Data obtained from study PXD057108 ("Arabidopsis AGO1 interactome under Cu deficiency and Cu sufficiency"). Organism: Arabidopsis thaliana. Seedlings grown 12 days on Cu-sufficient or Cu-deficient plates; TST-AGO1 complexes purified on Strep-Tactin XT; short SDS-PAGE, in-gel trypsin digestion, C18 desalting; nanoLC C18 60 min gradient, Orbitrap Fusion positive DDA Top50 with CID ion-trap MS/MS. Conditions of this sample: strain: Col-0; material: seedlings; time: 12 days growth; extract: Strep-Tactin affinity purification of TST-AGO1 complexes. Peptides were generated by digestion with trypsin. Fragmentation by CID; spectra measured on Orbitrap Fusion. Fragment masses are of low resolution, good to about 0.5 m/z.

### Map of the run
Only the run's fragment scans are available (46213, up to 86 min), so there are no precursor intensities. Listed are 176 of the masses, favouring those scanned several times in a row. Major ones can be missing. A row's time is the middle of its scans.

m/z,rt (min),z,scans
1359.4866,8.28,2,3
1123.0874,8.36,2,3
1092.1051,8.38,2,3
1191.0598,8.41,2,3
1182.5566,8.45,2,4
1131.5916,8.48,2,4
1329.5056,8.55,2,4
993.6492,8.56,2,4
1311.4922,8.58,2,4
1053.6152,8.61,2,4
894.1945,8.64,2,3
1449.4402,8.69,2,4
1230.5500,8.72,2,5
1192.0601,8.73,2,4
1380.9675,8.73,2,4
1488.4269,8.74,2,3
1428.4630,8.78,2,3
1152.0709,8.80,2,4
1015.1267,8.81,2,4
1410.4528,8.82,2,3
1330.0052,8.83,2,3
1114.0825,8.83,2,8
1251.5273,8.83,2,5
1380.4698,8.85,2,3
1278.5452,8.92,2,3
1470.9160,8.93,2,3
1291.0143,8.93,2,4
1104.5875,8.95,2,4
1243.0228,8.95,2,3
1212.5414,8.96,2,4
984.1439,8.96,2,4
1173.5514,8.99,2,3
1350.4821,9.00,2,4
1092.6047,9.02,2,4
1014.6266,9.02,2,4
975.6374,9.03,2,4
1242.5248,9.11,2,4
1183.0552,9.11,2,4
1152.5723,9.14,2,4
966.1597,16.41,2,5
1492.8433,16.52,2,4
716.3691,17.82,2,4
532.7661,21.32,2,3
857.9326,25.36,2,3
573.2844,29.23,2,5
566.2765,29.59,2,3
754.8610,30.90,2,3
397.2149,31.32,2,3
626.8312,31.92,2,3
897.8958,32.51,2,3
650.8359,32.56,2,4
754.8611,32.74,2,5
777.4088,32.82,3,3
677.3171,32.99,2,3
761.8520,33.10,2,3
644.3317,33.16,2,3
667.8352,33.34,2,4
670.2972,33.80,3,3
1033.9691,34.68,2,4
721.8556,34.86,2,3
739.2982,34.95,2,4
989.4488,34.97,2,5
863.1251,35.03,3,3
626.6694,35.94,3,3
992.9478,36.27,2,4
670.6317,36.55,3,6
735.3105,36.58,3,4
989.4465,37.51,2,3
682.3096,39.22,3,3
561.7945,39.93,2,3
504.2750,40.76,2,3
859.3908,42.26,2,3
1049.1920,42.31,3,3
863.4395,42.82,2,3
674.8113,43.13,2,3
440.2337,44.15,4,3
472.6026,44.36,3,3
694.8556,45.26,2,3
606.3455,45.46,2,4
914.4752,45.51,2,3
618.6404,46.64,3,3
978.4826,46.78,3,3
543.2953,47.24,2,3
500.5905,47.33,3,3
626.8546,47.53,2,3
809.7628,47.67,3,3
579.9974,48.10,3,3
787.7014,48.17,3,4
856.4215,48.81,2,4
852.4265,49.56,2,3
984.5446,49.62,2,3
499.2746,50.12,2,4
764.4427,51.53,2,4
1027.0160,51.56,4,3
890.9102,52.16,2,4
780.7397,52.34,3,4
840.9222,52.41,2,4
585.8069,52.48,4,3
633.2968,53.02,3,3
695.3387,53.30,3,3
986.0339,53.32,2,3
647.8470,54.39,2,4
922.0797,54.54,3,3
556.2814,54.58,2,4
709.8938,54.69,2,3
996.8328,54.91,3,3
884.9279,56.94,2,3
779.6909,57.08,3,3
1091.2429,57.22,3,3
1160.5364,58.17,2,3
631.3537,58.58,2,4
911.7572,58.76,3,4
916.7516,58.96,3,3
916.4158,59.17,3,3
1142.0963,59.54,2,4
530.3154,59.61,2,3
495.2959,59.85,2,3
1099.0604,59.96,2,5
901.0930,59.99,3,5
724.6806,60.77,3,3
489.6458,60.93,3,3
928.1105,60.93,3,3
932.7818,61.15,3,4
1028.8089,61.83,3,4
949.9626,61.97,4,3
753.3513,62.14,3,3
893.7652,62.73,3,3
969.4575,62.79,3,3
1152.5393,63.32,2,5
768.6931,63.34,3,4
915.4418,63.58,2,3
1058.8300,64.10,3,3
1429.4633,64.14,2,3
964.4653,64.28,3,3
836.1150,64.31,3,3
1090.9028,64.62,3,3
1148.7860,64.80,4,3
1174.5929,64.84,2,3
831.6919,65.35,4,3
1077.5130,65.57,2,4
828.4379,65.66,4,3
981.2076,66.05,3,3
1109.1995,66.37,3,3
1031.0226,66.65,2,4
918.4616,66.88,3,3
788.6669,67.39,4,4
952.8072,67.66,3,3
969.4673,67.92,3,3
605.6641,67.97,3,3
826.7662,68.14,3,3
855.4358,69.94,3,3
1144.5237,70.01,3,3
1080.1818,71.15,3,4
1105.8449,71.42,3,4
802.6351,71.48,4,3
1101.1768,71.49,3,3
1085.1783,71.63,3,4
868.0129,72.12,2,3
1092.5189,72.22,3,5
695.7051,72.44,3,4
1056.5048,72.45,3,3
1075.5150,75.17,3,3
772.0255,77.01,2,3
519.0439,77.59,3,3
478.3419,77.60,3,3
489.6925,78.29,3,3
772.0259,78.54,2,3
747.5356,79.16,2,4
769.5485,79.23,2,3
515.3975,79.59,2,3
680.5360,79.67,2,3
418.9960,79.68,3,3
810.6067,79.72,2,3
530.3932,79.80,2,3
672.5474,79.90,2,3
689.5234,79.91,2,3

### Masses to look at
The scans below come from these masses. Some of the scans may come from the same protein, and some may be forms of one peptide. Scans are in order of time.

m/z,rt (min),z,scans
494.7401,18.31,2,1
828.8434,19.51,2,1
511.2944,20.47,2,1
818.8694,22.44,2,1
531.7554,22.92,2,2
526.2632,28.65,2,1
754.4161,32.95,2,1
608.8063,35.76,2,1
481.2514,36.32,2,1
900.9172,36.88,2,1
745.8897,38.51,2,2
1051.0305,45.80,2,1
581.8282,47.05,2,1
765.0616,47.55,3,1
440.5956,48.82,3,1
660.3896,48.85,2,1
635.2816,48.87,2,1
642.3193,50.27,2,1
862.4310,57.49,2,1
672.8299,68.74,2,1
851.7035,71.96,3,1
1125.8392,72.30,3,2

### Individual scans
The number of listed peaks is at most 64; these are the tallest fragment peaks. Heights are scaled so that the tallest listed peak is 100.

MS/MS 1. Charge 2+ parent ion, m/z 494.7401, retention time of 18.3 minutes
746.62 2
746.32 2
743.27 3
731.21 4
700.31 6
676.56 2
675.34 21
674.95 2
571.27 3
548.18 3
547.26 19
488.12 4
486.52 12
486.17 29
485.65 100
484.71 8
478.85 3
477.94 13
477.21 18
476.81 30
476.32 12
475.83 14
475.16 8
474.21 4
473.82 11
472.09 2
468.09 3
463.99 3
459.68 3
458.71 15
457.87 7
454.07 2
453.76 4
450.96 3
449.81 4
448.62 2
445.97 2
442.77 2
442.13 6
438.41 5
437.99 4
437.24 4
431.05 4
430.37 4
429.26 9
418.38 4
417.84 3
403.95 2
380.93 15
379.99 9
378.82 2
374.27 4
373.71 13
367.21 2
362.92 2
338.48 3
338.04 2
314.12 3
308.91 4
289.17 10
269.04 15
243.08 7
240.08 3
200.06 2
Peaks accounted for: b2+ 243.08, y2+ 289.17, b3+ 314.12, y6++ 373.71, b4+ 442.13, precursor-H2O++ 485.65, y4+ 547.26, y4+ isotope 548.18, b5+ 571.27, y5+ 675.34, b6+ 700.31, y6+ 746.32
Candidates:
1) (+42.01)-AEAKEENR, 0.98
Source protein: RNA-binding protein BRN1 (BRN1, Q8LFS6)

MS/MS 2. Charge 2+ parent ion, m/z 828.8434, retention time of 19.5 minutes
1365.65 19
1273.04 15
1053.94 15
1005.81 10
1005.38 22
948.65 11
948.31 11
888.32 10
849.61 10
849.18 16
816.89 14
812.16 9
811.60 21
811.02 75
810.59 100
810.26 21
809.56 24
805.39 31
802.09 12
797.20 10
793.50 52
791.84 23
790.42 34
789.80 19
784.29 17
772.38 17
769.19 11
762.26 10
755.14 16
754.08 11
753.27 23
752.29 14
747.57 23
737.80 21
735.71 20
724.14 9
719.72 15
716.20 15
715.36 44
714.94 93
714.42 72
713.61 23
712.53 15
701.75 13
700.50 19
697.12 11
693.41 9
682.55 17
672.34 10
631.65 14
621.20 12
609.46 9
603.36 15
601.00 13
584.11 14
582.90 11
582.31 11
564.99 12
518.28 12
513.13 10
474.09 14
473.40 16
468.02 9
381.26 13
Peaks accounted for: b5-H2O+ 474.09, y6+ 621.20, y8+ 849.18, y9+ 948.31, y10+ 1005.38
Candidates:
1) SDSTTC(+57.02)GVNNSSDGQK, 0.90
Source protein: Transcription factor bHLH128 (BHLH128, Q8H102)

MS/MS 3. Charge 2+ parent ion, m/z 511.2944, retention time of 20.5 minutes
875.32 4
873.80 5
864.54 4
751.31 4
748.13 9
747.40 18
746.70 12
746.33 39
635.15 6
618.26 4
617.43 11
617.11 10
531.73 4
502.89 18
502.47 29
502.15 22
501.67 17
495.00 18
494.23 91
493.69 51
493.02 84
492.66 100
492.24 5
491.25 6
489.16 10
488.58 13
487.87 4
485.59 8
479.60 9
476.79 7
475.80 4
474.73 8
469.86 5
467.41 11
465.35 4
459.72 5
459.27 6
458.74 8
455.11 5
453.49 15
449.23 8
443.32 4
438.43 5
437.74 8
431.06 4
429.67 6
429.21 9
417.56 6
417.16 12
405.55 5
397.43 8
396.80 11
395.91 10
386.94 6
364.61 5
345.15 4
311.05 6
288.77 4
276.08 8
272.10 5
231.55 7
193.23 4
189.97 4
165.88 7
Peaks accounted for: y2-NH3+ 272.10, b2+ 276.08, y3+ 417.16, precursor-H2O++ 502.47, y5+ 617.43, y5+ isotope 618.26, y6+ 746.33
Candidates:
1) FKESIKNR, 0.90
Source protein: 1-aminocyclopropane-1-carboxylate oxidase 4 (ACO4, Q06588)

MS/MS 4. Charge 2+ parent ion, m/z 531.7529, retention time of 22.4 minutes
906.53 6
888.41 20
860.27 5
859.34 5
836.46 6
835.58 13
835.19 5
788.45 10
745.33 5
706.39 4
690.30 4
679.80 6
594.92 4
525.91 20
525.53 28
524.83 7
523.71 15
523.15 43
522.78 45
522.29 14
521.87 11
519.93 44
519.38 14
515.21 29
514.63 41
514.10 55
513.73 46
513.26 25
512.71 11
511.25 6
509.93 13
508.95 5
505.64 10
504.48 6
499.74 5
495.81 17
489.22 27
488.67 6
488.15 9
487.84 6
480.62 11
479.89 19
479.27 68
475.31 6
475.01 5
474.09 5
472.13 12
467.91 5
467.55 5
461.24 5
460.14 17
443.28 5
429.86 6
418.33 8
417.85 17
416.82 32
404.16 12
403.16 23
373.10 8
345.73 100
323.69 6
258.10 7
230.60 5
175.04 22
Peaks accounted for: y1+ 175.04, b2+ 258.10, y5++ 345.73, b3+ 373.10, y6++ 403.16, y3-NH3+ 443.28, y3+ 460.14, y3+ isotope 461.24, b4+ 474.09, precursor-H2O++ 522.78, y5+ 690.30, y7-NH3+ 859.34, b7+ 888.41
Candidates:
1) WADTERER, 0.50
Source protein: RNA-binding protein BRN1 (BRN1, Q8LFS6), if the peptide is right

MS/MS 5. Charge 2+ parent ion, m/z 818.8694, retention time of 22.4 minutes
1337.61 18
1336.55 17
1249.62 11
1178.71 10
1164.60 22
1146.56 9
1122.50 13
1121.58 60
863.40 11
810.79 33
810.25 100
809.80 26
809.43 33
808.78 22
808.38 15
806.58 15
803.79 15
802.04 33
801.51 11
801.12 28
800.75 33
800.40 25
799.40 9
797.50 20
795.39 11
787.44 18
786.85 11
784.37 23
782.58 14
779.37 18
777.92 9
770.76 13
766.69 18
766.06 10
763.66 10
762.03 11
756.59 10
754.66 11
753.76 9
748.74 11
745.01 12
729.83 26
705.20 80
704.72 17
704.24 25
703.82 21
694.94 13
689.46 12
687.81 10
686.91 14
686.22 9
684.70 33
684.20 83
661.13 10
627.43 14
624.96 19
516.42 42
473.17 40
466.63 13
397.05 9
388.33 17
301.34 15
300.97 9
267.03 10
Peaks accounted for: y3+ 301.34, y4+ 388.33, b4+ 473.17, y6+ 516.42, precursor-H2O++ 810.25, precursor-NH3++ 810.79, b10+ 1121.58, b10+ isotope 1122.50, y12-H2O+ 1146.56, y12+ 1164.60, b11+ 1178.71, b12+ 1249.62, b13+ 1336.55
Candidates:
1) SRNDNFQSGDGASPGK, 0.90
Source protein: RRM domain-containing protein (AXX17_At3g13400, A0A178VK17)

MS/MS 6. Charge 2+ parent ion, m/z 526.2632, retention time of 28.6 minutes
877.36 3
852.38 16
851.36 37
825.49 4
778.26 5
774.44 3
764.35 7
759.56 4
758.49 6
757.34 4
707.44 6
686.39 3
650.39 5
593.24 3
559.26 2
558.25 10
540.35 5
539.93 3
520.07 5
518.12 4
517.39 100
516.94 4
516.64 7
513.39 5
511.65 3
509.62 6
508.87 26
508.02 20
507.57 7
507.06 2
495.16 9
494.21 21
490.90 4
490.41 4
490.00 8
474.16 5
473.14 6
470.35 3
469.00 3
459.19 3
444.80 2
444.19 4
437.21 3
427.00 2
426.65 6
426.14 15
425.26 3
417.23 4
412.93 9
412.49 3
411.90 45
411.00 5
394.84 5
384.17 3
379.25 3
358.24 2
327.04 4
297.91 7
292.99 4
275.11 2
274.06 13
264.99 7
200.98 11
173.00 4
Peaks accounted for: a2+ 173.00, b2+ 200.98, y2+ 274.06, b4-H2O+ 327.04, b5-H2O+ 384.17, y9++ 426.14, y3+ 437.21, b6+ 459.19, y4+ 494.21, y4+ isotope 495.16, precursor-H2O++ 517.39, b7+ 558.25, b7+ isotope 559.26, y5+ 593.24, y6+ 650.39, y7+ 707.44, y8+ 764.35, b9+ 778.26, y9+ 851.36, y9+ isotope 852.38, b10+ 877.36
Candidates:
1) AESGGGVGYVR, 0.99
Source protein: Serine/threonine-protein kinase 54 (CBC1, Q9SSA4)

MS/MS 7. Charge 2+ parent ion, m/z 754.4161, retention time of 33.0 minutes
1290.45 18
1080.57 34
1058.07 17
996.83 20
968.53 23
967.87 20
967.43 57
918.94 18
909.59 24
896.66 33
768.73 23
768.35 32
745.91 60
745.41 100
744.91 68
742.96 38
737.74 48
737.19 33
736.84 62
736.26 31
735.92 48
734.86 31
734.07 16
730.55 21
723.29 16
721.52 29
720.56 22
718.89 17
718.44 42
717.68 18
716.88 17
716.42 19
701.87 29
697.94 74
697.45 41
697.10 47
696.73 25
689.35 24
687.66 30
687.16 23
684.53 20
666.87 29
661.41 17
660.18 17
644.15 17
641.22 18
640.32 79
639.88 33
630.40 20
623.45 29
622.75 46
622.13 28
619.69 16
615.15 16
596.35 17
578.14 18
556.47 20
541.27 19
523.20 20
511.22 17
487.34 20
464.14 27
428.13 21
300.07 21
Peaks accounted for: b3+ 300.07, b4+ 428.13, b5-H2O+ 523.20, b5+ 541.27, y12++ 640.32, y13++ 697.94, b7-NH3+ 723.29, precursor-H2O++ 745.41, y7+ 768.35, y8+ 896.66, y9+ 967.43, y10+ 1080.57, b12+ 1290.45
Candidates:
1) IDAQLAQSQHVVAK, 0.99
Source protein: Homeobox protein knotted-1-like 3 (KNAT3, P48000)

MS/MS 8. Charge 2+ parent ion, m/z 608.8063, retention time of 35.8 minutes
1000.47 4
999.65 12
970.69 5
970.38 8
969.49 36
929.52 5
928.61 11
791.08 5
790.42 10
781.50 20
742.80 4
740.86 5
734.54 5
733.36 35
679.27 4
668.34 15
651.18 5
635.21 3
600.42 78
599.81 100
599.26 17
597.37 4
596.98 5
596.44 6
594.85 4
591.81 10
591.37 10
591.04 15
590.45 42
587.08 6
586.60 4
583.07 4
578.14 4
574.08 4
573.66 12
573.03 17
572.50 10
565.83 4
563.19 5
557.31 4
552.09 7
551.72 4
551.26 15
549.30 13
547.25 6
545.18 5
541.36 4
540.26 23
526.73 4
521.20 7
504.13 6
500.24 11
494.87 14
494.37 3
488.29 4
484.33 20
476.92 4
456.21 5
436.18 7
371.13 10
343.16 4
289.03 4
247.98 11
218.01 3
Peaks accounted for: b2+ 218.01, y2+ 247.98, b3+ 289.03, b4+ 436.18, y8++ 500.24, y4+ 540.26, y4+ isotope 541.36, b5+ 549.30, precursor-H2O++ 599.81, y5+ 668.34, y6+ 781.50, y7+ 928.61, y7+ isotope 929.52, b8+ 969.49, b8+ isotope 970.38, y8+ 999.65, y8+ isotope 1000.47
Candidates:
1) GC(+57.02)AFLKYETK, 0.99
Source protein: RNA-binding protein BRN1 (BRN1, Q8LFS6)

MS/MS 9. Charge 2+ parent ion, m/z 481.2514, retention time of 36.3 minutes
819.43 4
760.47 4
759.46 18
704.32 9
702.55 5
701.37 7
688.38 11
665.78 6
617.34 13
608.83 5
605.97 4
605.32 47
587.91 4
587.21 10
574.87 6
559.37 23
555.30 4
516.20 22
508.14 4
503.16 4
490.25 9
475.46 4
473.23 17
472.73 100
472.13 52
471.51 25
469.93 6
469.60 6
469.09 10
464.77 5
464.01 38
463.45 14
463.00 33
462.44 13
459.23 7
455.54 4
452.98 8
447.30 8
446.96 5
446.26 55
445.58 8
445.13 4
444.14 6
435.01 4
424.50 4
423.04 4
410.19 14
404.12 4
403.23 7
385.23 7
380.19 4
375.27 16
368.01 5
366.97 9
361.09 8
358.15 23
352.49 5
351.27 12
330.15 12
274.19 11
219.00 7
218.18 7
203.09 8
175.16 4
Peaks accounted for: b2+ 203.09, b3+ 274.19, y3-NH3+ 358.15, y3+ 375.27, y7++ 380.19, b4-H2O+ 385.23, b4+ 403.23, y4+ 446.26, precursor-H2O++ 472.73, b5+ 516.20, y5+ 559.37, b6+ 587.21, y6+ 688.38, y7+ 759.46, y7+ isotope 760.47
Candidates:
1) SDAEIASLR, 0.99
Source protein: Serine/threonine-protein kinase 54 (CBC1, Q9SSA4)

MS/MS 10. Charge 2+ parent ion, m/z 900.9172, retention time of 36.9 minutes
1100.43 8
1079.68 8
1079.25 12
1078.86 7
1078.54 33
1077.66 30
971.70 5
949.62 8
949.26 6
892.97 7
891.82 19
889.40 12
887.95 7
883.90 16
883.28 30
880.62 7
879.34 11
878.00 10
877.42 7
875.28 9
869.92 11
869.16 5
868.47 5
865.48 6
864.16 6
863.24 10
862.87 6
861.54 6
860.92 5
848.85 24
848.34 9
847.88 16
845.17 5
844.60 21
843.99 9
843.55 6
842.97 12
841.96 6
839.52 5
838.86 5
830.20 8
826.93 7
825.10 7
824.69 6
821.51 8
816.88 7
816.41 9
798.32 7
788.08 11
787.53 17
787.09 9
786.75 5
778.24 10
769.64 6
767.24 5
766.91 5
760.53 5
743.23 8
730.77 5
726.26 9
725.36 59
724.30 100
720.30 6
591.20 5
Peaks accounted for: b4-H2O+ 591.20, b5+ 724.30, b5+ isotope 725.36, precursor-H2O++ 891.82, y10+ 1077.66, b8-H2O+ 1078.54
Candidates:
1) YRC(+57.02)EDPKFTEGTAQV, 0.90
Source protein: Pyruvate dehydrogenase E1 component subunit alpha-3, chloroplastic (PDH-E1 ALPHA, O24457)

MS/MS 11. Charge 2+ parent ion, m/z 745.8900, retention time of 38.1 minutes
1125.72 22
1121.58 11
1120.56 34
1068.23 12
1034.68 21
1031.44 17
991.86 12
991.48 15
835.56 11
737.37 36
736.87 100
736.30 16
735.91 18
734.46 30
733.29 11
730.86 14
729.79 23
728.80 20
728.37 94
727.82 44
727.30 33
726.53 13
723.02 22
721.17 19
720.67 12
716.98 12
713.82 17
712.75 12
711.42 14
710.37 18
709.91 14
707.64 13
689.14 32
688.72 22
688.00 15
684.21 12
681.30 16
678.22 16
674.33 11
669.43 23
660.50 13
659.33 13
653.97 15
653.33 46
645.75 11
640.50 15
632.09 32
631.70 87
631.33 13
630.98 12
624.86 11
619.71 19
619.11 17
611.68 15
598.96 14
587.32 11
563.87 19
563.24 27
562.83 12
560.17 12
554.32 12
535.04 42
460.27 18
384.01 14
Peaks accounted for: y4+ 460.27, b6+ 587.32, y11++ 624.86, y12++ 653.33, y6+ 674.33, precursor-H2O++ 736.87, y9+ 991.48, b10+ 1031.44, y10+ 1120.56, y10+ isotope 1121.58
Candidates:
1) GQGKESETVDSLLK, 0.99
Source protein: Rho-N domain-containing protein 1, chloroplastic (RHON1, Q94K75)

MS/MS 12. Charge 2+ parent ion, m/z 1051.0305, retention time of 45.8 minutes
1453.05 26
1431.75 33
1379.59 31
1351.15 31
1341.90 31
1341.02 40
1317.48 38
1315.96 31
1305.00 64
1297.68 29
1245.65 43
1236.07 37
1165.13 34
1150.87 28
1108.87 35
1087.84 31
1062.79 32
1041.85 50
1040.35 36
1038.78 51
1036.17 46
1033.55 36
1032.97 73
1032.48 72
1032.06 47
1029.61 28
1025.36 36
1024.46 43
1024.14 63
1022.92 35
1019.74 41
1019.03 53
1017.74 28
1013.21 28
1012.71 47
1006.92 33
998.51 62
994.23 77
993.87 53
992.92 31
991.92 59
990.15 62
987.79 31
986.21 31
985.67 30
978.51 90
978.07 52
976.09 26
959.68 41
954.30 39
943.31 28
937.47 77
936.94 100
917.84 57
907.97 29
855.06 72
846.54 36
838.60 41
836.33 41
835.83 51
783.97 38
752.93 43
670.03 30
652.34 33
Peaks accounted for: y8+ 846.54, y9+ 959.68, precursor-H2O++ 1041.85, y12-H2O+ 1297.68
Candidates:
1) SVEDANAVVEKLNGNTVEGR, 0.80
Source protein: Clustered mitochondria protein homolog (AT9943_LOCUS13402, A0A7G2EQQ3), if the peptide is right

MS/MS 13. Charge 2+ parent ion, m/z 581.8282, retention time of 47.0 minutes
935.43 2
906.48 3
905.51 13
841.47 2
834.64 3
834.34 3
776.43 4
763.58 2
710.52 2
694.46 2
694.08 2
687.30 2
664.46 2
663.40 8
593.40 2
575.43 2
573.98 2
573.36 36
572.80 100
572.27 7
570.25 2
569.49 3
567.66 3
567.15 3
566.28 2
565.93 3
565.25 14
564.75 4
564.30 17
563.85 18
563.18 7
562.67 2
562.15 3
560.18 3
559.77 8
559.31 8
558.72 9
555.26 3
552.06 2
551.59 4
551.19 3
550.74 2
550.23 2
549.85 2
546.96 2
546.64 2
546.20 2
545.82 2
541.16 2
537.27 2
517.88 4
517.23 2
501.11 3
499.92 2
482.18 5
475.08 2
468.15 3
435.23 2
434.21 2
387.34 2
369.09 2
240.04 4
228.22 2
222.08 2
Peaks accounted for: b2-H2O+ 240.04, b3-H2O+ 369.09, y3+ 435.23, b4-H2O+ 482.18, y4+ 564.30, precursor-H2O++ 572.80, y5+ 663.40, y5+ isotope 664.46, y6+ 776.43, b7+ 841.47, y7+ 905.51, y7+ isotope 906.48
Candidates:
1) EKEIVELFR, 0.99
Source protein: Rho-N domain-containing protein 1, chloroplastic (RHON1, Q94K75)

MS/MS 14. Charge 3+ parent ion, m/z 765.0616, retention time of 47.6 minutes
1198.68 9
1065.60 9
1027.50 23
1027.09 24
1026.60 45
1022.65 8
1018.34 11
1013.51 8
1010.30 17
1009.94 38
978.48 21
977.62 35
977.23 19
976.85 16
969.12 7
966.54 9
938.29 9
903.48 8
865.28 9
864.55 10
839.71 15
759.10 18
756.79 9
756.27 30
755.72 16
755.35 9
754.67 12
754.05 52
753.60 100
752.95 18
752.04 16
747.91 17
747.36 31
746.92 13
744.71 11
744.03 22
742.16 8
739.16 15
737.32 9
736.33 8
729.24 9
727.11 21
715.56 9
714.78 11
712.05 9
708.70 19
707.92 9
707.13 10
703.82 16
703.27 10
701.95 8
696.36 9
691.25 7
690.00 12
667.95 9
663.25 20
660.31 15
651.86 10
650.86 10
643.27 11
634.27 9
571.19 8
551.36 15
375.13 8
Peaks accounted for: y11++ 571.19, y18+++ 651.86, y6+ 663.25, b6-NH3+ 755.35, y16++ 839.71, y17++ 903.48, y18++ 977.23, y19++ 1026.60
Candidates:
1) QLVFQRPLLGGGYSNNNNSSK, 0.90
Source protein: Serine/threonine-protein kinase 54 (CBC1, Q9SSA4)

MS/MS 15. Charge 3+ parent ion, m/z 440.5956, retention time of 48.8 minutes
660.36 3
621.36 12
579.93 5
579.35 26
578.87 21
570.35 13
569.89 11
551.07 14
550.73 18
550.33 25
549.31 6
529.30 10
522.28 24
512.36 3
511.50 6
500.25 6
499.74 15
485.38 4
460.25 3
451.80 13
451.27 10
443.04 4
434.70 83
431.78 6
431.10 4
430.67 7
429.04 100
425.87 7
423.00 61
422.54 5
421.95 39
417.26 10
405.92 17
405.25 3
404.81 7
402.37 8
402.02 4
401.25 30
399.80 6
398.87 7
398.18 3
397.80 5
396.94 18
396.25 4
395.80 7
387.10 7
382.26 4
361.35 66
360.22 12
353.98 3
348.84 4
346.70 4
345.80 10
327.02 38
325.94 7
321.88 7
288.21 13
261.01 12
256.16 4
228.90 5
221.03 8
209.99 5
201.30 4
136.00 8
Peaks accounted for: b2+ 221.03, y2+ 288.21, y3+ 401.25, b4-H2O+ 417.26, precursor-H2O+++ 434.70, b8-H2O++ 451.27, b8++ 460.25, y8++ 499.74, y4+ 529.30, y9++ 550.33, y10++ 579.35
Candidates:
1) YGTIKDLQILR, 0.99
Source protein: RNA-binding protein BRN1 (BRN1, Q8LFS6) (or a close relative)

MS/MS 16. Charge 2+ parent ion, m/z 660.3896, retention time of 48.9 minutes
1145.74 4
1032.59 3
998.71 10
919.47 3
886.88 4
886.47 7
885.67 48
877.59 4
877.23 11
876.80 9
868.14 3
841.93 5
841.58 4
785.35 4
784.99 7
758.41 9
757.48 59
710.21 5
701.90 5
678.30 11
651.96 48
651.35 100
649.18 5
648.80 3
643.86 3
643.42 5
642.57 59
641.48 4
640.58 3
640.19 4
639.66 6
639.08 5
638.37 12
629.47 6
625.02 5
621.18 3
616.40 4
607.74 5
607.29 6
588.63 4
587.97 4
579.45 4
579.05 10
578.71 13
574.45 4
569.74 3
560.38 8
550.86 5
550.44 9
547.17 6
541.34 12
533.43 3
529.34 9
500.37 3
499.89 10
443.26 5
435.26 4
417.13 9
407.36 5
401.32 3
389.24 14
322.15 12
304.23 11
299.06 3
Same neutral mass as scan 15, in a different charge state and at about the same time. Shared peaks include that scan's y3+, y4+, y8++, y9++ and y10++.
Peaks accounted for: b3-H2O+ 304.23, b3+ 322.15, y3+ 401.32, a4+ 407.36, b4-H2O+ 417.13, b4+ 435.26, y8++ 499.89, y4+ 529.34, y9-H2O++ 541.34, y9++ 550.44, y10++ 579.05, y5+ 642.57, y5+ isotope 643.42, precursor-H2O++ 651.35, b6+ 678.30, y6+ 757.48, y6+ isotope 758.41, y7+ 885.67, b8+ 919.47, y8+ 998.71, b9+ 1032.59, b10+ 1145.74
Candidates:
1) YGTIKDLQILR, 0.99
Source protein: RNA-binding protein BRN1 (BRN1, Q8LFS6) (or a close relative)

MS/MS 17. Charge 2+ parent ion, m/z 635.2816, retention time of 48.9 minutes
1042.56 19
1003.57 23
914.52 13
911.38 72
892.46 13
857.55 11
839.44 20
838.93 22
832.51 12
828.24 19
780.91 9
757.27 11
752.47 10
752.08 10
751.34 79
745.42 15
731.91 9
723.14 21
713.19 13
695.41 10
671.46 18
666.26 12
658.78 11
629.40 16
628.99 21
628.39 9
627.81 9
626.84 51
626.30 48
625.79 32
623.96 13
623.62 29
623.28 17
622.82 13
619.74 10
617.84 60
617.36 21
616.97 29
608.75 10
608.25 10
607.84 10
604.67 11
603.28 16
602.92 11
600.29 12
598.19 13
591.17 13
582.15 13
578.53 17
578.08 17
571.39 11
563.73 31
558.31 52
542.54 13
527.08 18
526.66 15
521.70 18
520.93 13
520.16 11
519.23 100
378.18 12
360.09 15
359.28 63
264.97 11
Peaks accounted for: y3+ 359.28, b3+ 378.18, y4+ 519.23, y4+ isotope 520.16, precursor-H2O++ 626.30, y6+ 745.42, b6+ 751.34, y7+ 892.46, b7+ 911.38
Candidates:
1) GC(+57.02)C(+57.02)FLLC(+57.02)PSR, 0.99
Source protein: RNA-binding protein BRN1 (BRN1, Q8LFS6)

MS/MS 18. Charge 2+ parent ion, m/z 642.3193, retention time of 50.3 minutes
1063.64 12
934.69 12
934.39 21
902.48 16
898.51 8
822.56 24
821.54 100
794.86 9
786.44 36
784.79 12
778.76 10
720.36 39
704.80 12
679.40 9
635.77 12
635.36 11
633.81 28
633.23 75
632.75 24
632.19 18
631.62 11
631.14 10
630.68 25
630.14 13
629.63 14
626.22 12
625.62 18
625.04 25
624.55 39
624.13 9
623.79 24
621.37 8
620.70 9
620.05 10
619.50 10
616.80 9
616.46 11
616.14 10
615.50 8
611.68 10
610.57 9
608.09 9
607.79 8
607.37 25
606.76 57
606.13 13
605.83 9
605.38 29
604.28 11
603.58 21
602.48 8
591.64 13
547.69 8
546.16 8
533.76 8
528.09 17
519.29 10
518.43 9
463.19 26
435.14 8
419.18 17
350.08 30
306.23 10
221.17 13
Peaks accounted for: b2+ 221.17, y2+ 306.23, b3+ 350.08, y3+ 419.18, a4+ 435.14, b4+ 463.19, y4+ 518.43, b5-H2O+ 546.16, y5+ 605.38, precursor-H2O++ 633.23, b6+ 679.40, y6+ 720.36, y7+ 821.54, y7+ isotope 822.56, y8+ 934.39, y9+ 1063.64
Candidates:
1) YGEITDSVIMR, 0.99
Source protein: RRM domain-containing protein (AXX17_At3g13400, A0A178VK17)

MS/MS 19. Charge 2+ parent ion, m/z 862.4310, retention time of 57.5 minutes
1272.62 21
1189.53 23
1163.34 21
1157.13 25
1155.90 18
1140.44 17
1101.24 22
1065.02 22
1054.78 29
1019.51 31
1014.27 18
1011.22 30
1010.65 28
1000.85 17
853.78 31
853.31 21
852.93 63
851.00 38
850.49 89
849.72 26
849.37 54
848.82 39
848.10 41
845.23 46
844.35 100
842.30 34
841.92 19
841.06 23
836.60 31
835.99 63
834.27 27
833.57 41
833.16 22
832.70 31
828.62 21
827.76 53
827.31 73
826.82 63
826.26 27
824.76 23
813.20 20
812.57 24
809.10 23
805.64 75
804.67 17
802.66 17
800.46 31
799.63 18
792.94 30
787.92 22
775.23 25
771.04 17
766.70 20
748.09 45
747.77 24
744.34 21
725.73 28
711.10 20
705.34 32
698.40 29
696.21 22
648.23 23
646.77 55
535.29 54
Peaks accounted for: y5+ 535.29, y6+ 648.23, y7+ 705.34, y8+ 833.57, precursor-H2O++ 853.31, b9+ 1019.51, b11+ 1189.53
Candidates:
1) IEAFDTTLQGISSADR, 0.90
Source protein: BEACH domain-containing protein C2 (BCHC2, F4IG73)

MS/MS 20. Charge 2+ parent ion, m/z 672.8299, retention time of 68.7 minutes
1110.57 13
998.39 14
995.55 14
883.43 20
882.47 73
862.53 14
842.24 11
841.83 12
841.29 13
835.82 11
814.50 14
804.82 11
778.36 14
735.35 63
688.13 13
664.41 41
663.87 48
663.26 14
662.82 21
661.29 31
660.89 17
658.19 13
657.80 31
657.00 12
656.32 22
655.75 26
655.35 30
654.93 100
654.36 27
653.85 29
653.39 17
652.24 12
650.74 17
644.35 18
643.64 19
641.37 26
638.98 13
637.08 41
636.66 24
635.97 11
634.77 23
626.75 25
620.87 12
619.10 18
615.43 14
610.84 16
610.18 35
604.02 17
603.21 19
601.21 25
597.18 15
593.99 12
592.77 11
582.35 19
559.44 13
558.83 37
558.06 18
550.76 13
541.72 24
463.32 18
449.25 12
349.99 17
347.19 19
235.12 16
Peaks accounted for: b2+ 235.12, y3+ 347.19, b3+ 349.99, b4+ 463.32, b5+ 610.18, precursor-H2O++ 663.87, y6+ 735.35, y7+ 882.47, y7+ isotope 883.43, y8+ 995.55, b8+ 998.39, y9+ 1110.57
Candidates:
1) FSDLFDC(+57.02)LSLK, 0.99
Source protein: Uncharacterized protein (At4g25315, A0A5S9XVP9)

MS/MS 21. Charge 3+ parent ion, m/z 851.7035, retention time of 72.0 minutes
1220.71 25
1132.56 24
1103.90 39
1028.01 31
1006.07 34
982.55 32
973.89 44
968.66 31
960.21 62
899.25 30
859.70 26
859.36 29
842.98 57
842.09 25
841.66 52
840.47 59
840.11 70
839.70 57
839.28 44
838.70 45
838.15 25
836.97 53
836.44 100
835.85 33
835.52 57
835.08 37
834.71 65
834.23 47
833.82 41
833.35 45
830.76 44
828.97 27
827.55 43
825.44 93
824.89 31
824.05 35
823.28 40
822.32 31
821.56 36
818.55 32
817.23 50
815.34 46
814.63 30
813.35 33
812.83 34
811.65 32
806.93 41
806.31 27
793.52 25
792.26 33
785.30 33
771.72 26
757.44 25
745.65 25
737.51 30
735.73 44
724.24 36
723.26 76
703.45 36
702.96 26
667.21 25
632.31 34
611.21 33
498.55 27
Peaks accounted for: b5+ or y11++ 611.21, b12++ 667.21, b13++ 702.96, y6+ 723.26, y6+ isotope 724.24, y14++ 745.65, y7+ 836.44, b16++ 859.36, y10-NH3+ 1132.56, y11+ 1220.71
Candidates:
1) C(+57.02)FGFVSYDSQAAAQNAIDMMNGR, 0.60
Source protein: RNA-binding protein BRN1 (BRN1, Q8LFS6), if the peptide is right

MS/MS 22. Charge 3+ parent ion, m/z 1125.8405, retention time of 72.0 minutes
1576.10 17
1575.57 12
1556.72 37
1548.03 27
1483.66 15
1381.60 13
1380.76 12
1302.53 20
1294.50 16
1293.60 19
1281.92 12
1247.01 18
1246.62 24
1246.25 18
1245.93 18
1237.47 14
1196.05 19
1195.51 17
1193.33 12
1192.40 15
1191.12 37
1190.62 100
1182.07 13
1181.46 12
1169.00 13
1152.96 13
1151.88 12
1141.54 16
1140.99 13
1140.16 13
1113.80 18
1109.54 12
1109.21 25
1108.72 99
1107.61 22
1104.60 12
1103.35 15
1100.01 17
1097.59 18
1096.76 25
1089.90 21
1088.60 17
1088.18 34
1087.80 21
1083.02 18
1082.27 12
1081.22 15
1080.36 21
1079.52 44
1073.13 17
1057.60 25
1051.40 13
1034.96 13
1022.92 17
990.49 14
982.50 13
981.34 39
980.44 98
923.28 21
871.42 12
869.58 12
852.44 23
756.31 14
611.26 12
Peaks accounted for: none
Candidates: unidentified

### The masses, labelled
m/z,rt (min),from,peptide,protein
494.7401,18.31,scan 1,(+42.01)-AEAKEENR,BRN1
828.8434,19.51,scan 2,SDSTTC(+57.02)GVNNSSDGQK,BHLH128
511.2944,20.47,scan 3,FKESIKNR,ACO4
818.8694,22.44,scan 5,SRNDNFQSGDGASPGK,RRM domain-containing protein (A0A178VK17)
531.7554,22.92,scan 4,WADTERER (uncertain),"BRN1, if the peptide is right"
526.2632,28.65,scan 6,AESGGGVGYVR,CBC1
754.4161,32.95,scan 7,IDAQLAQSQHVVAK,KNAT3
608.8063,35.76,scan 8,GC(+57.02)AFLKYETK,BRN1
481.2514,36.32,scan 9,SDAEIASLR,CBC1
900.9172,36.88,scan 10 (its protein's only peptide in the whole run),YRC(+57.02)EDPKFTEGTAQV,PDH-E1 ALPHA (rests on one peptide)
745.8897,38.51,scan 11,GQGKESETVDSLLK,RHON1
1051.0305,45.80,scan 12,SVEDANAVVEKLNGNTVEGR (uncertain),"Clustered mitochondria protein homolog (A0A7G2EQQ3), if the peptide is right"
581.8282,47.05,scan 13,EKEIVELFR,RHON1
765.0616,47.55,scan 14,QLVFQRPLLGGGYSNNNNSSK,CBC1
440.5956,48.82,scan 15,YGTIKDLQILR,BRN1 (or a close relative)
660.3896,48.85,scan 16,YGTIKDLQILR,BRN1 (or a close relative)
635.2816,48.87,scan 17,GC(+57.02)C(+57.02)FLLC(+57.02)PSR,BRN1
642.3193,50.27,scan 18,YGEITDSVIMR,RRM domain-containing protein (A0A178VK17)
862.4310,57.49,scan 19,IEAFDTTLQGISSADR,BCHC2
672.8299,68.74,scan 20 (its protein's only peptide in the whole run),FSDLFDC(+57.02)LSLK,Uncharacterized protein (A0A5S9XVP9) (rests on one peptide)
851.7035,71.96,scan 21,C(+57.02)FGFVSYDSQAAAQNAIDMMNGR (uncertain),"BRN1, if the peptide is right"
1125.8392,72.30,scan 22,no label,-

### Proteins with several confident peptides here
- Scans 1, 8, 15, 16 and 17: 4 peptides of RNA-binding protein BRN1 (BRN1, Q8LFS6). These scans cover residues 2-9, 60-69, 129-139 and 147-156 of its 441 residues. 1 of the peptides could also come from a close relative. Scans 4 and 21 may belong here too.
- Scans 5 and 18: 2 peptides of RRM domain-containing protein (AXX17_At3g13400, A0A178VK17). These scans cover residues 5-20 and 42-52 of its 404 residues.
- Scans 6, 9 and 14: 3 peptides of Serine/threonine-protein kinase 54 (CBC1, Q9SSA4). These scans cover residues 5-15, 65-85 and 146-154 of its 411 residues.
- Scans 11 and 13: 2 peptides of Rho-N domain-containing protein 1, chloroplastic (RHON1, Q94K75). These scans cover residues 130-138 and 163-176 of its 401 residues.